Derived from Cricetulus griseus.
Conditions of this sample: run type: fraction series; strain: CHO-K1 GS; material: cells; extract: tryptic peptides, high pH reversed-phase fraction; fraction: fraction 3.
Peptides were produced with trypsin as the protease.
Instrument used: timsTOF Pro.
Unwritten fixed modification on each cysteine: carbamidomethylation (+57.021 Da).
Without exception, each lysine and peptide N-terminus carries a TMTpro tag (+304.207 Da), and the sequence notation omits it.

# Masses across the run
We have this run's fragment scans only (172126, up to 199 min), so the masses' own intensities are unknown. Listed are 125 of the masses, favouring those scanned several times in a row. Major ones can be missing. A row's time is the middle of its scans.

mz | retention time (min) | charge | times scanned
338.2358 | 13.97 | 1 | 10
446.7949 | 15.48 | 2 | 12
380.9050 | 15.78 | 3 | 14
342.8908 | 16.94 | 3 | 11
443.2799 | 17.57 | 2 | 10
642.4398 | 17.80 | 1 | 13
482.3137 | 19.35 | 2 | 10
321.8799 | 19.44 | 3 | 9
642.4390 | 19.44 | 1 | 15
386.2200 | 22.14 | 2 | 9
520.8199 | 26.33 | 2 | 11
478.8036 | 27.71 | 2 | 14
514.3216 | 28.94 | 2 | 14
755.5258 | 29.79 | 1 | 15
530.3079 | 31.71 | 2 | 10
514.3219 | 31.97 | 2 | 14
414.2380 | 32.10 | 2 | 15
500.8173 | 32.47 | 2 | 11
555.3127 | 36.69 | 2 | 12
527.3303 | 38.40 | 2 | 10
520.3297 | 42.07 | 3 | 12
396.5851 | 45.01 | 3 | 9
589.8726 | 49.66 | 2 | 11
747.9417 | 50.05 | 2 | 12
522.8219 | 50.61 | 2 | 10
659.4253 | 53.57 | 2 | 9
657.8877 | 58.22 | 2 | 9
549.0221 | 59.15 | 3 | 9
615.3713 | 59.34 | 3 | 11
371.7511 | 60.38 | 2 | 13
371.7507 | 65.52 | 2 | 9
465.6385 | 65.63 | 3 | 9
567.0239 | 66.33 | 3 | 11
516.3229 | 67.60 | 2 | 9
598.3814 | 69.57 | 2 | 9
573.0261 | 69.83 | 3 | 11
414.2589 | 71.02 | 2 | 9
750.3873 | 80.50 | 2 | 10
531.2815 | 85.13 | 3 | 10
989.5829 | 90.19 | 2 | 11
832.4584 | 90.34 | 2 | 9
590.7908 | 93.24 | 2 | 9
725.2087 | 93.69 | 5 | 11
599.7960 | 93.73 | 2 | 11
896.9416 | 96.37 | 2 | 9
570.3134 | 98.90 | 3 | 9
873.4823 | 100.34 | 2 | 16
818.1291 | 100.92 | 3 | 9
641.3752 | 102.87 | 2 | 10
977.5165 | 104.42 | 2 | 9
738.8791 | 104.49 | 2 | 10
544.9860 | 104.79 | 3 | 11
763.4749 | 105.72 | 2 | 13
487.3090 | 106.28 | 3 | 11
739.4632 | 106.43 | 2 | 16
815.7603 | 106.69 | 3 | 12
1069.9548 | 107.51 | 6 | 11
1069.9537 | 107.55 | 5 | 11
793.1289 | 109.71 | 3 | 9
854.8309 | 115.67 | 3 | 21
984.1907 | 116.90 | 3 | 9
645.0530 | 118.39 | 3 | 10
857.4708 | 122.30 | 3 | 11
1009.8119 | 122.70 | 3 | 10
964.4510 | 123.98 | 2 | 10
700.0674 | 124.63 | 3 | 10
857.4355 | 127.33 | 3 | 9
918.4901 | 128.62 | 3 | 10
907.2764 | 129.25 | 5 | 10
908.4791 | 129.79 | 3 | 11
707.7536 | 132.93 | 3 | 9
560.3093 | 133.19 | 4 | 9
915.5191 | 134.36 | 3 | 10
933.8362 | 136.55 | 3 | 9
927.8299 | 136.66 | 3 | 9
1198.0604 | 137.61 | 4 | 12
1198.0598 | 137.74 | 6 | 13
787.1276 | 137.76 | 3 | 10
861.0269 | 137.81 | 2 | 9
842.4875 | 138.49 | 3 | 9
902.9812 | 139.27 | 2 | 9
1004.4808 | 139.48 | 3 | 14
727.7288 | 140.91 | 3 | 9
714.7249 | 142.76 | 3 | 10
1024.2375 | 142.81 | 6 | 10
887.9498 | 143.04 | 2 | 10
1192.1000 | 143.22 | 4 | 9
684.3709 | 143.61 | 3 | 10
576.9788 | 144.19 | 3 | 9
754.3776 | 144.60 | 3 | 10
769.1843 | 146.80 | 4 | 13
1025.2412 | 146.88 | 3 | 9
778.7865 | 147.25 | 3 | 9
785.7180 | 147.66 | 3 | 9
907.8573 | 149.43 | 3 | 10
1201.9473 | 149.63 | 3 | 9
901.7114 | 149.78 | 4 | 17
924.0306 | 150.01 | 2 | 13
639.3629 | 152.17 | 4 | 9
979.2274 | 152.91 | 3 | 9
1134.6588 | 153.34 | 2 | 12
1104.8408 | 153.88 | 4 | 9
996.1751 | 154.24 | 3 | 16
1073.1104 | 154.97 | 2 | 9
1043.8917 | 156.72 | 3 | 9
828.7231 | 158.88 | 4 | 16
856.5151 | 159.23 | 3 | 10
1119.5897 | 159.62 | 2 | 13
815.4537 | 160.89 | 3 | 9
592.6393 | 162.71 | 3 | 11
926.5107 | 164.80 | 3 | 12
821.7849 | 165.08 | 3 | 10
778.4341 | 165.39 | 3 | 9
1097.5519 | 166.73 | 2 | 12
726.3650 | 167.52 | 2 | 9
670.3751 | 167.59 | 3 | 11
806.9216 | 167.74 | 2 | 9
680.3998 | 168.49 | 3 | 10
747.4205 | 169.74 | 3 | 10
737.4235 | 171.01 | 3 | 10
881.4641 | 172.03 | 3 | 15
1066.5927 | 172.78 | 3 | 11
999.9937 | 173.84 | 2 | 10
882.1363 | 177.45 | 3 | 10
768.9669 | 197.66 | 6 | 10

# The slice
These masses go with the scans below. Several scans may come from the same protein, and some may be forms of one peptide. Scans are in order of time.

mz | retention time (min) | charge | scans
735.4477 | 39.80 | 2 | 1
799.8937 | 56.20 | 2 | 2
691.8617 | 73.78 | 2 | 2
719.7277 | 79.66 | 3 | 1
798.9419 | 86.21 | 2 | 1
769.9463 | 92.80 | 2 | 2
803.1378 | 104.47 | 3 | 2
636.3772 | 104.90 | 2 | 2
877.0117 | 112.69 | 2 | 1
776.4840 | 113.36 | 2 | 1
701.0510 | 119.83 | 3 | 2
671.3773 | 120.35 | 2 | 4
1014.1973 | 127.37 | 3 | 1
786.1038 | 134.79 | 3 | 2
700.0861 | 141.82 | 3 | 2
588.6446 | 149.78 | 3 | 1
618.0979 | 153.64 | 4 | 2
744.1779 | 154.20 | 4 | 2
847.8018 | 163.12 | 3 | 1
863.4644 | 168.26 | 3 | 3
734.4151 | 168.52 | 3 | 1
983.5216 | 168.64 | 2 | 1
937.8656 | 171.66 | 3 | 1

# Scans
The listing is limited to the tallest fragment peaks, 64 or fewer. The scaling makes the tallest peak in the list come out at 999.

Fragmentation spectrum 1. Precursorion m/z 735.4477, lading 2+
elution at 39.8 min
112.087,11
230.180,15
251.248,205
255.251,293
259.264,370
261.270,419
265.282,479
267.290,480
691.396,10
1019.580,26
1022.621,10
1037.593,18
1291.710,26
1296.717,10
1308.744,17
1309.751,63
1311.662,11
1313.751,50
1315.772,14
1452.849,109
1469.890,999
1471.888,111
Ion assignments:
prec 1469.890
b6 1019.580
immonium R-NH3 112.087
b3 691.396
Putative IDs:
1. RTETVQK (fairly confident)
Protein: Chloride intracellular channel protein (Clic1, A0A9J7HCK9)

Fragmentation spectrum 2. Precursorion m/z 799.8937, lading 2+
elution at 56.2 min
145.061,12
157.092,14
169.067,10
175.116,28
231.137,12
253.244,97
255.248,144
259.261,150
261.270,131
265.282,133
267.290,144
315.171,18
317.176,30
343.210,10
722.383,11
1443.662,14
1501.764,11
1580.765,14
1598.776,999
Ion assignments:
prec 1598.776
y1 175.116
b4 722.383
Putative IDs:
1. WSSGVGGSGGGSSGR (tentative)
Protein: E3 ubiquitin-protein ligase UBR5 (A0A8C2LCT5), if the peptide is right

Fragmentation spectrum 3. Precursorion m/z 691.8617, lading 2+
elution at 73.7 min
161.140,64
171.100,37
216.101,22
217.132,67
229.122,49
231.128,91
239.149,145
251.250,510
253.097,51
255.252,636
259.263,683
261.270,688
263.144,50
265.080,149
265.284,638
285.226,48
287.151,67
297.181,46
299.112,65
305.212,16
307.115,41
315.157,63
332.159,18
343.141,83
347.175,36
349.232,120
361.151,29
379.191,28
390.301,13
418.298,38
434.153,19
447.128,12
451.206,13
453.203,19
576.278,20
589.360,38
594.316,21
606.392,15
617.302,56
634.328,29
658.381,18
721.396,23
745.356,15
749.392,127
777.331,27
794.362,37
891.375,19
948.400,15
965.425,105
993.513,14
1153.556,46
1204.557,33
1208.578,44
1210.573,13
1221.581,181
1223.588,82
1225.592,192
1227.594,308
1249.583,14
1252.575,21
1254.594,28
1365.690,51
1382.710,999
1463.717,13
Ion assignments:
prec 1382.710
b4 749.392
y8 965.425
y5-NH3 617.302
b3 589.360
b1 418.298
y6 794.362
y5 634.328
y6-NH3 777.331
a4 721.396
y7-NH3 891.375
cleaved tag 305.212
y8-NH3 948.400
b6 993.513
a1 390.301
Putative IDs:
1. IGNCPFSQR (fairly confident)
Protein: Chloride intracellular channel protein (Clic1, A0A9J7HCK9)

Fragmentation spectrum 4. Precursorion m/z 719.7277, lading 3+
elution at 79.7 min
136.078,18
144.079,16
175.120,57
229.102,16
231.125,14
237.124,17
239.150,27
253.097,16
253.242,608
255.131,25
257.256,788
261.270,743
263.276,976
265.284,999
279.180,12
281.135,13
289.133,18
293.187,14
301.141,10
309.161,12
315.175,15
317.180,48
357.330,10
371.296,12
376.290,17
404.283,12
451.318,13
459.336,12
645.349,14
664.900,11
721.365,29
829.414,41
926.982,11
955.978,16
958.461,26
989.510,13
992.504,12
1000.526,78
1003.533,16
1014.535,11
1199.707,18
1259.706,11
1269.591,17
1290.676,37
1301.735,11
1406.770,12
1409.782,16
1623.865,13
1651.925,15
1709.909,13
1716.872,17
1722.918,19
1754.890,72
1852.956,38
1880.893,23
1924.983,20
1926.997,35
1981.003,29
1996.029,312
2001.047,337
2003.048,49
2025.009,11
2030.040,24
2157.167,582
Ion assignments:
y1 175.120
y9 829.414
y10 958.461
b5 1199.707
a1 376.290
b1 404.283
b6 2+ 664.900
Putative IDs:
1. VTFKDEPGEGSGVAR (fairly confident)
Protein: E3 ubiquitin-protein ligase UBR5 (A0A8C2LCT5)

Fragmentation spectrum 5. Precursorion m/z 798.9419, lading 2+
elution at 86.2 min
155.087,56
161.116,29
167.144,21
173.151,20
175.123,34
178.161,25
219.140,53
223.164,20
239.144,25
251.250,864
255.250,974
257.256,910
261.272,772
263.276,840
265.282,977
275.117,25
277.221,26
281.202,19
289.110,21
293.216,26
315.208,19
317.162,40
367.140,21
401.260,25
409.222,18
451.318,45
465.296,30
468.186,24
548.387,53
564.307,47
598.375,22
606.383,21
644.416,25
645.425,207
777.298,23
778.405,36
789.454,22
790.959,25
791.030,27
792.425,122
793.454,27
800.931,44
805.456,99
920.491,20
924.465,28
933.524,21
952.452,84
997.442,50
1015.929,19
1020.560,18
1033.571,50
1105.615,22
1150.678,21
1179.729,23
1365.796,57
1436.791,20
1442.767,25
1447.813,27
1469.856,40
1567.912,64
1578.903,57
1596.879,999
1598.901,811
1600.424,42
Ion assignments:
prec 1596.879
y3 645.425
b5 792.425
y4 805.456
b6 952.452
y6 1033.571
b3 564.307
y1 451.318
a6 924.465
y5 920.491
Putative IDs:
1. GMALDCPPK (fairly confident)
Protein: Protein misato homolog 1 (Msto1, A0A9J7F651)

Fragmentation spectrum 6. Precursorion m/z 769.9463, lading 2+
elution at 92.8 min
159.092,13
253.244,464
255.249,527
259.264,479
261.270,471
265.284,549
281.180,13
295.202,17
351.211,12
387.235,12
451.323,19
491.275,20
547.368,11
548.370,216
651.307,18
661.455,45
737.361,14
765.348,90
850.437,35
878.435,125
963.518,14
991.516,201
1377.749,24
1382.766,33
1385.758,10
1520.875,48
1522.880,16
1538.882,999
Ion assignments:
prec 1538.882
y2 548.370
b6 991.516
b5 878.435
b4 765.348
y3 661.455
a5 850.437
b2 491.275
y1 451.323
b3 651.307
a6 963.518
Putative IDs:
1. ADCNLLPK (confident)
Protein: Chloride intracellular channel protein (Clic1, A0A9J7HCK9)

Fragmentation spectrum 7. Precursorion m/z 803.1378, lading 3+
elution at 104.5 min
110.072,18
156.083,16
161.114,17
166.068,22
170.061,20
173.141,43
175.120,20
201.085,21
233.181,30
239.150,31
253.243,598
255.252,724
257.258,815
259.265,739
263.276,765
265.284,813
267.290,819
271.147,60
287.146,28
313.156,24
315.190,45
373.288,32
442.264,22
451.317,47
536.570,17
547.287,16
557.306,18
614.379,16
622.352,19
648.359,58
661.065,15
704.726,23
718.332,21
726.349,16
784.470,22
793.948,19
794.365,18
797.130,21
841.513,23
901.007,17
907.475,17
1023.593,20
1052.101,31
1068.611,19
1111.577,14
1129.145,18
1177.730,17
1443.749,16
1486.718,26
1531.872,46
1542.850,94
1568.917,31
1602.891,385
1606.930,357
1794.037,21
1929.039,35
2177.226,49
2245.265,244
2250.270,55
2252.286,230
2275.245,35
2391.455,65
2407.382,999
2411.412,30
Ion assignments:
prec 2407.382
y1 451.317
y8 1531.872
y5 841.513
prec-H2O 3+ 797.130
b12 1794.037
y13 2+ 1023.593
y2 614.379
Putative IDs:
1. GSLNSLKEEGGLYK (doubtful)
Protein: Protein misato homolog 1 (Msto1, A0A9J7F651), if the peptide is right

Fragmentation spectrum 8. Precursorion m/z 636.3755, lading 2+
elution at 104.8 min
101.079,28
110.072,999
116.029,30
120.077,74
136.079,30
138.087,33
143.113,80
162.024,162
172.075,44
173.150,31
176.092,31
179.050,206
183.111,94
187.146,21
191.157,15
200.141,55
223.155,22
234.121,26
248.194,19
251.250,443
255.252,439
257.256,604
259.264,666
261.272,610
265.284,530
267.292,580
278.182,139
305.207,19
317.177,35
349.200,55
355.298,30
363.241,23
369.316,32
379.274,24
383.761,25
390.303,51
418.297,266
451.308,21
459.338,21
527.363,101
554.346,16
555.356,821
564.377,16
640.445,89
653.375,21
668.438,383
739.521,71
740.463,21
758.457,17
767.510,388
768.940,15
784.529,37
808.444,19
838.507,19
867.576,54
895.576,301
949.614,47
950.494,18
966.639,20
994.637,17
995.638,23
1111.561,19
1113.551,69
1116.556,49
Ion assignments:
immonium H 110.072
b2 555.356
b4 767.510
b3 668.438
b5 895.576
b1 418.297
y1 179.050
a2 527.363
a3 640.445
a5 867.576
a1 390.303
a6 966.639
b6 994.637
Putative IDs:
1. LHIVQVVC (confident)
Protein: Chloride intracellular channel protein (Clic1, A0A9J7HCK9)

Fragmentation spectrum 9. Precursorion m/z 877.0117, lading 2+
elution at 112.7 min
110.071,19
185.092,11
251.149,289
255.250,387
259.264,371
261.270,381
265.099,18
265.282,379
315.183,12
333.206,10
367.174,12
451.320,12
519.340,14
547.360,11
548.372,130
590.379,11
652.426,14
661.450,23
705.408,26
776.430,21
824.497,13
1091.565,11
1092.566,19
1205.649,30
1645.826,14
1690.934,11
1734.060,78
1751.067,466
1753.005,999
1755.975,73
Relative to scan 6, the neutral mass is about 214.13 Da heavier. Recurring here: scan 6's y1, y2 and y3. Moved by the same mass: that scan's b2 to 705.408 (b4 here), b5 to 1092.566 (b7 here), b6 to 1205.649 (b8 here).
Ion assignments:
prec 1753.005
y2 548.372
b8 1205.649
b4 705.408
y3 661.450
b7 1092.566
b2 519.340
y1 451.320
b3 590.379
Putative IDs:
1. TLADCNLLPK (fairly confident)
Protein: Chloride intracellular channel protein (Clic1, A0A9J7HCK9)

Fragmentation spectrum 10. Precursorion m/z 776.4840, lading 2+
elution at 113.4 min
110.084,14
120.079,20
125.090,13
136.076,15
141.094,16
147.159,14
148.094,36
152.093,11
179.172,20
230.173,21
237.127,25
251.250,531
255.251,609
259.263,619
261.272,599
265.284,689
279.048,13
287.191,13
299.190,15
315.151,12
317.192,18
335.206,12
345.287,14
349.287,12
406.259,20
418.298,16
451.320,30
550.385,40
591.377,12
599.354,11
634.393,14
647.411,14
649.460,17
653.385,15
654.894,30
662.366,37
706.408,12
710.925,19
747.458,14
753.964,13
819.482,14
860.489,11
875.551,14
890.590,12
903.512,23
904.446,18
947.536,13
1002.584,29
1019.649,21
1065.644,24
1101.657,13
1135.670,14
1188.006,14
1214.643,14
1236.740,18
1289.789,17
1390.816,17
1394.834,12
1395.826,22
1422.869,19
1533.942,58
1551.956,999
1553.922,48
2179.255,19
Ion assignments:
prec 1551.956
y2 550.385
b3 662.366
y1 451.320
b6 1002.584
b5 903.512
y6 1019.649
y3 649.460
b1 418.298
b7 1101.657
y5 890.590
Putative IDs:
1. IDELQVVK (fairly confident)
Protein: E3 ubiquitin-protein ligase UBR5 (A0A8C2LCT5)

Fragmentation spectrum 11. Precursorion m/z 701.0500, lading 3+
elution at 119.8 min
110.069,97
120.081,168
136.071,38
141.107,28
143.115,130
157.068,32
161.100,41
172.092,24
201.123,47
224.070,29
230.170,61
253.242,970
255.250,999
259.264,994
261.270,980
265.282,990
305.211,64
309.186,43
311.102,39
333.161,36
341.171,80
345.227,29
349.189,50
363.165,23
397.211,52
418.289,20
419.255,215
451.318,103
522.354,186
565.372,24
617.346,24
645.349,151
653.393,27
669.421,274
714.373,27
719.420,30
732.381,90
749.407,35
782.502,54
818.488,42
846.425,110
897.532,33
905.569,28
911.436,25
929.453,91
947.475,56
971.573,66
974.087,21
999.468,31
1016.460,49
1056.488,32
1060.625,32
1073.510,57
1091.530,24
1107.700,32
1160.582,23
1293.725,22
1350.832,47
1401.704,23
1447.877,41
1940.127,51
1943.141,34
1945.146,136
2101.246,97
Ion assignments:
y3 669.421
b1 419.255
y2 522.354
immonium F 120.081
b3 645.349
b5 846.425
y1 451.318
b6-H2O 929.453
b4 732.381
cleaved tag 305.211
b8-H2O 1073.510
b6 947.475
y4 782.502
y5 897.532
b4-H2O 714.373
b8 1091.530
Putative IDs:
1. NPESNTSGLDIFAK (confident)
Protein: Chloride intracellular channel protein (Clic1, A0A9J7HCK9)

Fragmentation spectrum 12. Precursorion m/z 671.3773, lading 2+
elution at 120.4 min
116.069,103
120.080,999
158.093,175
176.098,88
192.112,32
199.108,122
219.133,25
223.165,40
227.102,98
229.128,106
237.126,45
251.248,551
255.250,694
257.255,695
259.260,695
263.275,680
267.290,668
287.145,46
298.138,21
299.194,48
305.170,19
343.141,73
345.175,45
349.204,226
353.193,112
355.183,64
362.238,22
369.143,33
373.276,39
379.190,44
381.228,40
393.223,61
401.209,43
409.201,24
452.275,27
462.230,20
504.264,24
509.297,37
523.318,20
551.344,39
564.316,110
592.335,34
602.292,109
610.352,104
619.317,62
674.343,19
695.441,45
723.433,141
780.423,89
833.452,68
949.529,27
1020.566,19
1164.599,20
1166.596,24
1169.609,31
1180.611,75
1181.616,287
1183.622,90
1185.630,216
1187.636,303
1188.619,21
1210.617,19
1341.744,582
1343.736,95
Ion assignments:
immonium F 120.080
prec 1341.744
y1-NH3 158.093
b4 723.433
y5-NH3 602.292
b3 610.352
y7 833.452
y5 619.317
y3 393.223
a4 695.441
b2 509.297
b3-H2O 592.335
b6 949.529
b1 362.238
b7 1020.566
Putative IDs:
1. GFTIPEAFR (confident)
Protein: Chloride intracellular channel protein (Clic1, A0A9J7HCK9)

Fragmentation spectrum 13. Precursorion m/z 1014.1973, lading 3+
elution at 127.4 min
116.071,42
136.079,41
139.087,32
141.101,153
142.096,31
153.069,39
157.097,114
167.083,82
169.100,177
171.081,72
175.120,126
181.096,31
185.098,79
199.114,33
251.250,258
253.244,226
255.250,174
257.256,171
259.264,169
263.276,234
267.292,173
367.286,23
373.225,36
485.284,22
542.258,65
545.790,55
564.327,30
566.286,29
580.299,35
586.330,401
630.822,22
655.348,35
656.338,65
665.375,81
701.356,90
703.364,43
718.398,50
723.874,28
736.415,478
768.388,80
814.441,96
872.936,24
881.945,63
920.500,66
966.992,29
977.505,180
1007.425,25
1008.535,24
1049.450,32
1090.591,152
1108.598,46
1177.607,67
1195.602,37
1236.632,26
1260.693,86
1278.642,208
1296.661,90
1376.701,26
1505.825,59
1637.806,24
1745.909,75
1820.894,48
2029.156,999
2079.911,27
Ion assignments:
b5 736.415
y5 586.330
b11-H2O 1278.642
y8 977.505
y9 1090.591
y1 175.120
y7 814.441
y6 701.356
b11 1296.661
y11 1260.693
b4 665.375
b10-H2O 1177.607
b7 920.500
y9 2+ 545.790
b5-H2O 718.398
b9 1108.598
b10 1195.602
b3 564.327
y19 2+ 966.992
prec-NH3 3+ 1008.535
Putative IDs:
1. ATSTAPSSTSTPAASSAGLIYIDPSNLR (confident)
Protein: E3 ubiquitin-protein ligase UBR5 (A0A8C2LCT5)

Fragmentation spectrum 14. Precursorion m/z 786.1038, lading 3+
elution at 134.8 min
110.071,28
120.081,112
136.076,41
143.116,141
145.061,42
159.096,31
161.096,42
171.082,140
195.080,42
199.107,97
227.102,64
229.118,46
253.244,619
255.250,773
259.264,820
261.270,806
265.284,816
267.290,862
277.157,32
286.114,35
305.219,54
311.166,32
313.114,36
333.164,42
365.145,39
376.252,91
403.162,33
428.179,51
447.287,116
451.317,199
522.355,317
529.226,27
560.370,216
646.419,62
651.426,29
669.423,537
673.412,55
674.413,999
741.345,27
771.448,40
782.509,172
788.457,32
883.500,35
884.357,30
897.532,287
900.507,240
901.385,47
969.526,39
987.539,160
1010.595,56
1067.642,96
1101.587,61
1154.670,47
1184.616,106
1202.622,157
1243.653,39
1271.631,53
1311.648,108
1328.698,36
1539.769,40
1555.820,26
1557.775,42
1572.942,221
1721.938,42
Relative to scan 11, this peptide measures about 255.16 Da heavier. Recurring here: scan 11's y1, y2, y3, y4 and y5. Moved by the same mass: scan 11's b1 to 674.413 (b4 here), b3 to 900.507 (b6 here), b4 to 987.539 (b7 here), b5 to 1101.587 (b8 here), b6 to 1202.622 (b9 here).
Ion assignments:
b4 674.413
y3 669.423
y2 522.355
y5 897.532
b6 900.507
b3 560.370
y1 451.317
y4 782.509
b7 987.539
b9 1202.622
b2 447.287
immonium F 120.081
b9-H2O 1184.616
y7 1067.642
b1 376.252
a4 646.419
b8 1101.587
internal-NPES 428.179
y8 1154.670
b13-NH3 1557.775
b7-H2O 969.526
internal-PESNT 529.226
Putative IDs:
1. AALNPESNTSGLDIFAK (confident)
Protein: Chloride intracellular channel protein (Clic1, A0A9J7HCK9)

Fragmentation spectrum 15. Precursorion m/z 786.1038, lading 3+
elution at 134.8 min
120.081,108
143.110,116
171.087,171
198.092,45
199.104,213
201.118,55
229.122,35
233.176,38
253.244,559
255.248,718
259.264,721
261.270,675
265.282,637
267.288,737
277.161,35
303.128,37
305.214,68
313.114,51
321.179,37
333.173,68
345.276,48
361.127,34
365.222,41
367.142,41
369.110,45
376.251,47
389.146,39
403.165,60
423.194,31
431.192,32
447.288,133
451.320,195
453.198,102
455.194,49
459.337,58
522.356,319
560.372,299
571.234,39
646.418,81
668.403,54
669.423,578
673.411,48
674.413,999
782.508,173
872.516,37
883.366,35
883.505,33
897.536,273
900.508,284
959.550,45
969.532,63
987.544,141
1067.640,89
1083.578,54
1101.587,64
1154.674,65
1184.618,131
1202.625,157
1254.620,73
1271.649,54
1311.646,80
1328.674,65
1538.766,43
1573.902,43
Same precursor as scan 14 and at about the same time. Recurring here: that scan's b9, y1, y2, y3, y4, y5, y7 and y8.
Ion assignments:
b4 674.413
y3 669.423
y2 522.356
b3 560.372
b6 900.508
y5 897.536
y1 451.320
y4 782.508
b9 1202.625
b7 987.544
b2 447.288
b9-H2O 1184.618
immonium F 120.081
y7 1067.640
a4 646.418
cleaved tag 305.214
b11-H2O 1328.674
y8 1154.674
b8 1101.587
b7-H2O 969.532
b10-H2O 1271.649
b8-H2O 1083.578
b1 376.251
a7 959.550
a6 872.516
internal-SNT 303.128
Putative IDs:
1. AALNPESNTSGLDIFAK (confident)
Protein: Chloride intracellular channel protein (Clic1, A0A9J7HCK9)

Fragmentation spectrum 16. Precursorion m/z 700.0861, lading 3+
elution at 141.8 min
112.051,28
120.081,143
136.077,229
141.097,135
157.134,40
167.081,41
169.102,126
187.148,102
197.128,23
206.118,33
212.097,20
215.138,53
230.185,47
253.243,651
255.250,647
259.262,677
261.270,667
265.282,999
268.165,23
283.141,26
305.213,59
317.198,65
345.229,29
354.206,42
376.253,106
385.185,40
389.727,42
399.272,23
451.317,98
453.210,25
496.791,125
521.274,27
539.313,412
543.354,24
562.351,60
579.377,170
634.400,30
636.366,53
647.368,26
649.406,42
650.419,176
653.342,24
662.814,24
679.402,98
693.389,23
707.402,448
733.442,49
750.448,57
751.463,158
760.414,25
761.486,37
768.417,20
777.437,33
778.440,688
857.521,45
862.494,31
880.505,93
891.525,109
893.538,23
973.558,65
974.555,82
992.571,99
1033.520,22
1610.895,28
Ion assignments:
b5 778.440
b4 707.402
b2 539.313
immonium Y 136.077
y3 650.419
y2 579.377
y4 751.463
b6 891.525
b1 376.253
b7 992.571
y1 451.317
y5 880.505
b7-H2O 974.555
y3-NH3 2+ 317.198
y2-NH3 562.351
cleaved tag 305.213
a5 750.448
b3 636.366
y5-H2O 862.494
Putative IDs:
1. AYPAAITILETAQK (confident)
Protein: E3 ubiquitin-protein ligase UBR5 (A0A8C2LCT5)

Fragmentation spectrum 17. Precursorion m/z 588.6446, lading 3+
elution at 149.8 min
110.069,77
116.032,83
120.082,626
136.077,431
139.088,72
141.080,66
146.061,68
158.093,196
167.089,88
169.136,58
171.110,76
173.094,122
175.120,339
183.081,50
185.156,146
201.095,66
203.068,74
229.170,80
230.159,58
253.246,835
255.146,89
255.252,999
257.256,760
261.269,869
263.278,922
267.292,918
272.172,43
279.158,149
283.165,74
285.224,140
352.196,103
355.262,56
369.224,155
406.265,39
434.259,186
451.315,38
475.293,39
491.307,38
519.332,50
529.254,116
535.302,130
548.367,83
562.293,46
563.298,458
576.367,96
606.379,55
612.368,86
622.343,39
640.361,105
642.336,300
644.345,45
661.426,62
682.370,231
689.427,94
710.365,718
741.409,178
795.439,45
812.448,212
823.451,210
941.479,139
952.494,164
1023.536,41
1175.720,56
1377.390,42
Ion assignments:
b3 710.365
immonium F 120.082
b2 563.298
y1 175.120
y5 642.336
a3 682.370
y7 812.448
b4 823.451
y1-NH3 158.093
b1 434.259
y6 741.409
b5 952.494
y3 369.224
y8 941.479
a2 535.302
y4 529.254
y3-NH3 352.196
y2-NH3 255.146
y2 272.172
b6 1023.536
a1 406.265
Putative IDs:
1. EEFLEAVLCPPR (confident)
Protein: Chloride intracellular channel protein (Clic1, A0A9J7HCK9)

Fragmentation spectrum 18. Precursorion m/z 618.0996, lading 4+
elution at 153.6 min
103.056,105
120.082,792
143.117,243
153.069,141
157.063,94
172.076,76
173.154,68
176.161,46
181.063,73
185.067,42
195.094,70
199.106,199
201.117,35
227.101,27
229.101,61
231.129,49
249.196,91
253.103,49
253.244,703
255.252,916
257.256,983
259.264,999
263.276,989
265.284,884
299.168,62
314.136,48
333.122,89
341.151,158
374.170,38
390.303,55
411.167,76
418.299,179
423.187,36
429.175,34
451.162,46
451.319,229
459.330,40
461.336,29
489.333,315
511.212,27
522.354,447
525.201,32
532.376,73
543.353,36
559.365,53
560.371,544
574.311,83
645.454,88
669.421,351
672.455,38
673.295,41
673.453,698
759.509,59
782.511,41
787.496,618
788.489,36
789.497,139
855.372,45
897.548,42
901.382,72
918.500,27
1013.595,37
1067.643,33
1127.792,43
Relative to scan 14, the neutral mass is about 113.08 Da heavier. The peaks in common include scan 14's y1, y2, y3, y4, y5 and y7. Moved by the same mass: scan 14's b1 to 489.333 (b2 here), b2 to 560.371 (b3 here), b3 to 673.453 (b4 here), b4 to 787.496 (b5 here), b6 to 1013.595 (b7 here).
Ion assignments:
immonium F 120.082
b4 673.453
b5 787.496
b3 560.371
y2 522.354
y3 669.421
b2 489.333
y1 451.319
b1 418.299
a3 532.376
internal-ALN 299.168
a1 390.303
internal-PES 314.136
y5 897.548
y4 782.511
b7 1013.595
y7 1067.643
a2 461.336
Putative IDs:
1. LAALNPESNTSGLDIFAK (confident)
Protein: Chloride intracellular channel protein (Clic1, A0A9J7HCK9)

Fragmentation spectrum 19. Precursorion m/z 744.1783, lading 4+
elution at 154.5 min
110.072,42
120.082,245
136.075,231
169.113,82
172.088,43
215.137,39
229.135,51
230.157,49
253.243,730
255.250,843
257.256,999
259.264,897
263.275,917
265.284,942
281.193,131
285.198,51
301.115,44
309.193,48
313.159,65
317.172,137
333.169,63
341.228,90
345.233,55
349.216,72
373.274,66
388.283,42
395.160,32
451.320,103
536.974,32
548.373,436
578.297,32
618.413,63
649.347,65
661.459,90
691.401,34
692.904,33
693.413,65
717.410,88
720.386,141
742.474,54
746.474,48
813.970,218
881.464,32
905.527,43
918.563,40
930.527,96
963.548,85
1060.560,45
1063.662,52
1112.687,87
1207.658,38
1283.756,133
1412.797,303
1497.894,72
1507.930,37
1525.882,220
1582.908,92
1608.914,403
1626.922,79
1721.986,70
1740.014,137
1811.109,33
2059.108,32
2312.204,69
Compared with scan 9, this peptide measures about 1220.68 Da heavier. The peaks in common include scan 9's y1, y2 and y3. Moved by the same mass: that scan's b2 to 1740.014 (b10 here).
Ion assignments:
y2 548.373
b9-H2O 1608.914
b7 1412.797
immonium F 120.082
b8 1525.882
b9 2+ 813.970
b10 1740.014
b6 1283.756
y1 451.320
y3 661.459
b4 1112.687
b12 2+ 963.548
b9 1626.922
a8 1497.894
b10-H2O 1721.986
internal-GNE 301.115
Putative IDs:
1. KFLDGNELTLADCNLLPK (confident)
Protein: Chloride intracellular channel protein (Clic1, A0A9J7HCK9)

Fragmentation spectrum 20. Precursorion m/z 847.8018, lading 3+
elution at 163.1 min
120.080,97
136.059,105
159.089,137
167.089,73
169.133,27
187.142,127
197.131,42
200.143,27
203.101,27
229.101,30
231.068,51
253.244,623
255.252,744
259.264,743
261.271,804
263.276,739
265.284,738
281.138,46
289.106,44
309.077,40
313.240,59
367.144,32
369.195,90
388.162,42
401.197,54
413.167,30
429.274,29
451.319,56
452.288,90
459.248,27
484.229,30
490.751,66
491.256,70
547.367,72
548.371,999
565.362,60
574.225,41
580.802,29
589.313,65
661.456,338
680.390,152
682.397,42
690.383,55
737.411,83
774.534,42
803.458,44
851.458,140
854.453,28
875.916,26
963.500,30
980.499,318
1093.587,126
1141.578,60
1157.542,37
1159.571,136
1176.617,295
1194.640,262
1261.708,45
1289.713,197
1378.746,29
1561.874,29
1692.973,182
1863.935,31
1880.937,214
Relative to scan 19, the neutral mass is about 432.30 Da lighter. Recurring here: scan 19's y1, y2 and y3. Shifted by that mass: that scan's b4 to 680.390 (b3 here), b6 to 851.458 (b5 here), b7 to 980.499 (b6 here), b8 to 1093.587 (b7 here), b9 to 1194.640 (b8 here).
Ion assignments:
y2 548.371
y3 661.456
b6 980.499
b8-H2O 1176.617
b8 1194.640
b14 1880.937
b9-H2O 1289.713
b3 680.390
b5 851.458
b7 1093.587
immonium F 120.080
b1 452.288
b4 737.411
b2-H2O 547.367
b2 565.362
y1 451.319
y4 774.534
internal-CNL 388.162
b14-NH3 1863.935
y11 1561.874
b10 1378.746
Putative IDs:
1. FLDGNELTLADCNLLPK (confident)
Protein: Chloride intracellular channel protein (Clic1, A0A9J7HCK9)

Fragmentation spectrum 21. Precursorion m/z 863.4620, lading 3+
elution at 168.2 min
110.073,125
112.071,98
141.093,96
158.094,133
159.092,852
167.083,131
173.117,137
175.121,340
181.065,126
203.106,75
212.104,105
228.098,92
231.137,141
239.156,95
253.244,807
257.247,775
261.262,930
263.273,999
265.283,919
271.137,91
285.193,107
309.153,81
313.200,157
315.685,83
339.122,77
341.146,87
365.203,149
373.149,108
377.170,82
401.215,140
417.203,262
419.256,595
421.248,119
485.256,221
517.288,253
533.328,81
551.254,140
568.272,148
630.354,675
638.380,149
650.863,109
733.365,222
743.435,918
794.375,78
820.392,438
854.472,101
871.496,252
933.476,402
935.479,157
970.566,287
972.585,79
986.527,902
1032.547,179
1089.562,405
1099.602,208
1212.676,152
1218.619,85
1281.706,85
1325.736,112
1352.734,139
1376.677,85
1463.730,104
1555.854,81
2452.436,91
Ion assignments:
b4 743.435
b6 986.527
immonium W 159.092
b3 630.354
b1 419.256
y7 820.392
y10 1089.562
y8 933.476
y1 175.121
y4 517.288
b5 871.496
y6 733.365
b7 1099.602
y9 1032.547
b8 1212.676
internal-PNLQD 568.272
b10-H2O 1352.734
y1-NH3 158.094
internal-PN 212.104
b5-NH3 854.472
y11 1218.619
b9-H2O 1281.706
y13 1376.677
Putative IDs:
1. NPNLQDLLSAEGVLSTDGVWR (confident)
Protein: Protein misato homolog 1 (Msto1, A0A9J7F651)

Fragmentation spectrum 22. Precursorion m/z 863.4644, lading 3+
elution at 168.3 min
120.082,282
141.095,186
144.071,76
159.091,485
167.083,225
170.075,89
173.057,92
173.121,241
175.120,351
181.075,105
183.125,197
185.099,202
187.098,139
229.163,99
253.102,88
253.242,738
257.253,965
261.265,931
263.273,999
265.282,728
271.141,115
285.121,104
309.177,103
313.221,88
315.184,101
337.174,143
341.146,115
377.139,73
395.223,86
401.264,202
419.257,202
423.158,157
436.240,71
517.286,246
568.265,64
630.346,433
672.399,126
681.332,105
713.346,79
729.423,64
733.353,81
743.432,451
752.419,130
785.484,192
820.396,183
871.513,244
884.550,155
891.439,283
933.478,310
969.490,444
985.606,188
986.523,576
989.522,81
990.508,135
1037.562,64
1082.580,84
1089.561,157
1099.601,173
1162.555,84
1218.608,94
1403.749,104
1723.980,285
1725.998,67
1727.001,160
The same precursor as scan 21 and at about the same time. Shared peaks include scan 21's b7, y1, y4, y6, y7, y8, y10 and y11.
Ion assignments:
b6 986.523
immonium W 159.091
b4 743.432
b6-NH3 969.490
b3 630.346
y1 175.120
y8 933.478
y4 517.286
b5 871.513
b1 419.257
y7 820.396
b7 1099.601
y10 1089.561
y11 1218.608
b7-NH3 1082.580
y6 733.353
Putative IDs:
1. NPNLQDLLSAEGVLSTDGVWR (confident)
Protein: Protein misato homolog 1 (Msto1, A0A9J7F651)

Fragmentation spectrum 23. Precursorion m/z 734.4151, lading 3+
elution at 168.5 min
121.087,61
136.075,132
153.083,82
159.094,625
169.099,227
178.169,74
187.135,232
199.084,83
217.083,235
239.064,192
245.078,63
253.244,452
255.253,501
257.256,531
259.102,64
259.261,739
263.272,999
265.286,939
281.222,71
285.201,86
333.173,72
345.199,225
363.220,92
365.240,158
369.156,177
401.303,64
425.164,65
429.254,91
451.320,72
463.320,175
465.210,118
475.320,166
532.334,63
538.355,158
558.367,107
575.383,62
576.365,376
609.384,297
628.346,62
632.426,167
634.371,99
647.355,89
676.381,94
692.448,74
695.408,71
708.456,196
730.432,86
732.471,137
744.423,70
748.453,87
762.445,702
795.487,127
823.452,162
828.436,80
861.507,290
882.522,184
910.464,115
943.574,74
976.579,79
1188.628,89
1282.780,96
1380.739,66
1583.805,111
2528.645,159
Ion assignments:
b4 762.445
immonium W 159.094
b3 576.365
y3 609.384
b5 861.507
y4 708.456
y6 882.522
b2 475.320
y2 538.355
y5 795.487
b8-H2O 1188.628
y1 451.320
b4-H2O 744.423
Putative IDs:
1. VATWVDETLSSVASK (confident)
Protein: E3 ubiquitin-protein ligase UBR5 (A0A8C2LCT5)

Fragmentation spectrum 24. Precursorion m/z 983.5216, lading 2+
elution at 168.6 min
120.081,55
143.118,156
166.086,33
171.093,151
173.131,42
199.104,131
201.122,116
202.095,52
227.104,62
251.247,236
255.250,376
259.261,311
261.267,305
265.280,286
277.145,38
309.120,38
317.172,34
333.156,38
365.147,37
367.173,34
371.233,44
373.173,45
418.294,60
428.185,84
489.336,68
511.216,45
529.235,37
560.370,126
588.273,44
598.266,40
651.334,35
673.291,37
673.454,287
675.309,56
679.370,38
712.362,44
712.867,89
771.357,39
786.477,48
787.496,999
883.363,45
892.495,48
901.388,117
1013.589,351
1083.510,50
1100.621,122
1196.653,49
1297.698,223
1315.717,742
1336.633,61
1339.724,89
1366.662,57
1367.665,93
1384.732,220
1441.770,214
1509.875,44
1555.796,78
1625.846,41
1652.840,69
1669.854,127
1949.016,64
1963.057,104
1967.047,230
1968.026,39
Compared with scan 18, this peptide measures about 503.34 Da lighter. Shared peaks include that scan's b1, b2, b3, b4, b5 and b7. Moved by the same mass: scan 18's y3 to 166.086 (y1 here).
Ion assignments:
b5 787.496
b10 1315.717
b7 1013.589
b4 673.454
b10-H2O 1297.698
b11-H2O 1384.732
b12-H2O 1441.770
b14-H2O 1669.854
b3 560.370
b8 1100.621
b2 489.336
b1 418.294
immonium F 120.081
b9-H2O 1196.653
internal-SGLD 373.173
y6 651.334
y1 166.086
Putative IDs:
1. LAALNPESNTSGLDIF (confident)
Protein: Chloride intracellular channel protein (Clic1, A0A9J7HCK9)

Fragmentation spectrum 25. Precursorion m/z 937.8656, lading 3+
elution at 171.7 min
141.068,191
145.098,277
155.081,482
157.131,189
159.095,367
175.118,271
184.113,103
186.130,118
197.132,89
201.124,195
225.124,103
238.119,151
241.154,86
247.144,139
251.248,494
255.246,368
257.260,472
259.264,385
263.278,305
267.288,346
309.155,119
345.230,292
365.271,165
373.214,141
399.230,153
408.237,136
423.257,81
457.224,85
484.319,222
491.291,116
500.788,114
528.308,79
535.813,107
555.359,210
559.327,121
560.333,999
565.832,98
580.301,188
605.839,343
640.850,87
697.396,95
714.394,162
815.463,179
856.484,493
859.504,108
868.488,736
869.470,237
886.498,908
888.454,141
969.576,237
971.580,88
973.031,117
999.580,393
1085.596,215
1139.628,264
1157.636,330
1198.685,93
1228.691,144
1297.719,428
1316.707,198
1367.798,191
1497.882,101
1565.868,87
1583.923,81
Ion assignments:
b3 560.333
b7 886.498
b7-H2O 868.488
y8 856.484
b12-H2O 1297.719
b8 999.580
b10 1157.636
y1 175.118
b10-H2O 1139.628
y9 969.576
y4 484.319
y5 555.359
b6 815.463
b11 1228.691
a8 971.580
y15-H2O 1565.868
y15 1583.923
Putative IDs:
1. SPAPGTALASASVSLLDLTAEAPLVR (fairly confident)
Protein: tRNA endonuclease ANKZF1 (Ankzf1, A0A8C2LFF8)

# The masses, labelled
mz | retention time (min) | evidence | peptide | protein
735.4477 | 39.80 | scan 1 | RTETVQK | Clic1
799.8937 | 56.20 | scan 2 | WSSGVGGSGGGSSGR (uncertain) | E3 ubiquitin-protein ligase UBR5 (A0A8C2LCT5), if the peptide is right
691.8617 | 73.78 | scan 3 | IGNCPFSQR | Clic1
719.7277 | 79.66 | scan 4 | VTFKDEPGEGSGVAR | E3 ubiquitin-protein ligase UBR5 (A0A8C2LCT5)
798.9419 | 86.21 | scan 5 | GMALDCPPK | Msto1
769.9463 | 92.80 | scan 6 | ADCNLLPK | Clic1
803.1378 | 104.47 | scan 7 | GSLNSLKEEGGLYK (only a guess) | Msto1, if the peptide is right
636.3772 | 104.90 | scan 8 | LHIVQVVC | Clic1
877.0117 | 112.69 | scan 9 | TLADCNLLPK | Clic1
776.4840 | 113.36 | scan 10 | IDELQVVK | E3 ubiquitin-protein ligase UBR5 (A0A8C2LCT5)
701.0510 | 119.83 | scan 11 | NPESNTSGLDIFAK | Clic1
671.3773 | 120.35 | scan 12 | GFTIPEAFR | Clic1
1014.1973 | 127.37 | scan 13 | ATSTAPSSTSTPAASSAGLIYIDPSNLR | E3 ubiquitin-protein ligase UBR5 (A0A8C2LCT5)
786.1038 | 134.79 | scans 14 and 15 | AALNPESNTSGLDIFAK | Clic1
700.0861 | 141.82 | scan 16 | AYPAAITILETAQK | E3 ubiquitin-protein ligase UBR5 (A0A8C2LCT5)
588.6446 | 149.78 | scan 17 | EEFLEAVLCPPR | Clic1
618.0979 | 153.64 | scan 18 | LAALNPESNTSGLDIFAK | Clic1
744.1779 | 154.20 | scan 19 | KFLDGNELTLADCNLLPK | Clic1
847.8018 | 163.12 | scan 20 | FLDGNELTLADCNLLPK | Clic1
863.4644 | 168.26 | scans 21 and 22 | NPNLQDLLSAEGVLSTDGVWR | Msto1
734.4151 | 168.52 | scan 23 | VATWVDETLSSVASK | E3 ubiquitin-protein ligase UBR5 (A0A8C2LCT5)
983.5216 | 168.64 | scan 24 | LAALNPESNTSGLDIF | Clic1
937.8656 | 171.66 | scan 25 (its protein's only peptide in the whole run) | SPAPGTALASASVSLLDLTAEAPLVR | Ankzf1 (rests on one peptide)

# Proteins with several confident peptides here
- Scans 1, 3, 6, 8, 9, 11, 12, 14, 15, 17, 18, 19, 20 and 24: 13 peptides of Chloride intracellular channel protein (Clic1, A0A9J7HCK9). These scans cover residues 21-29, 51-57, 81-92, 107-124, 177-202 and 207-215 of its 252 residues.
- Scans 4, 10, 13, 16 and 23: 5 peptides of E3 ubiquitin-protein ligase UBR5 (A0A8C2LCT5). These scans cover residues 401-415, 671-678, 1083-1096, 1684-1711 and 2176-2190 of its 2695 residues. Scan 2 may belong here too.
- Scans 5, 21 and 22: 2 peptides of Protein misato homolog 1 (Msto1, A0A9J7F651). These scans cover residues 134-154 and 494-502 of its 575 residues. Scan 7 may belong here too.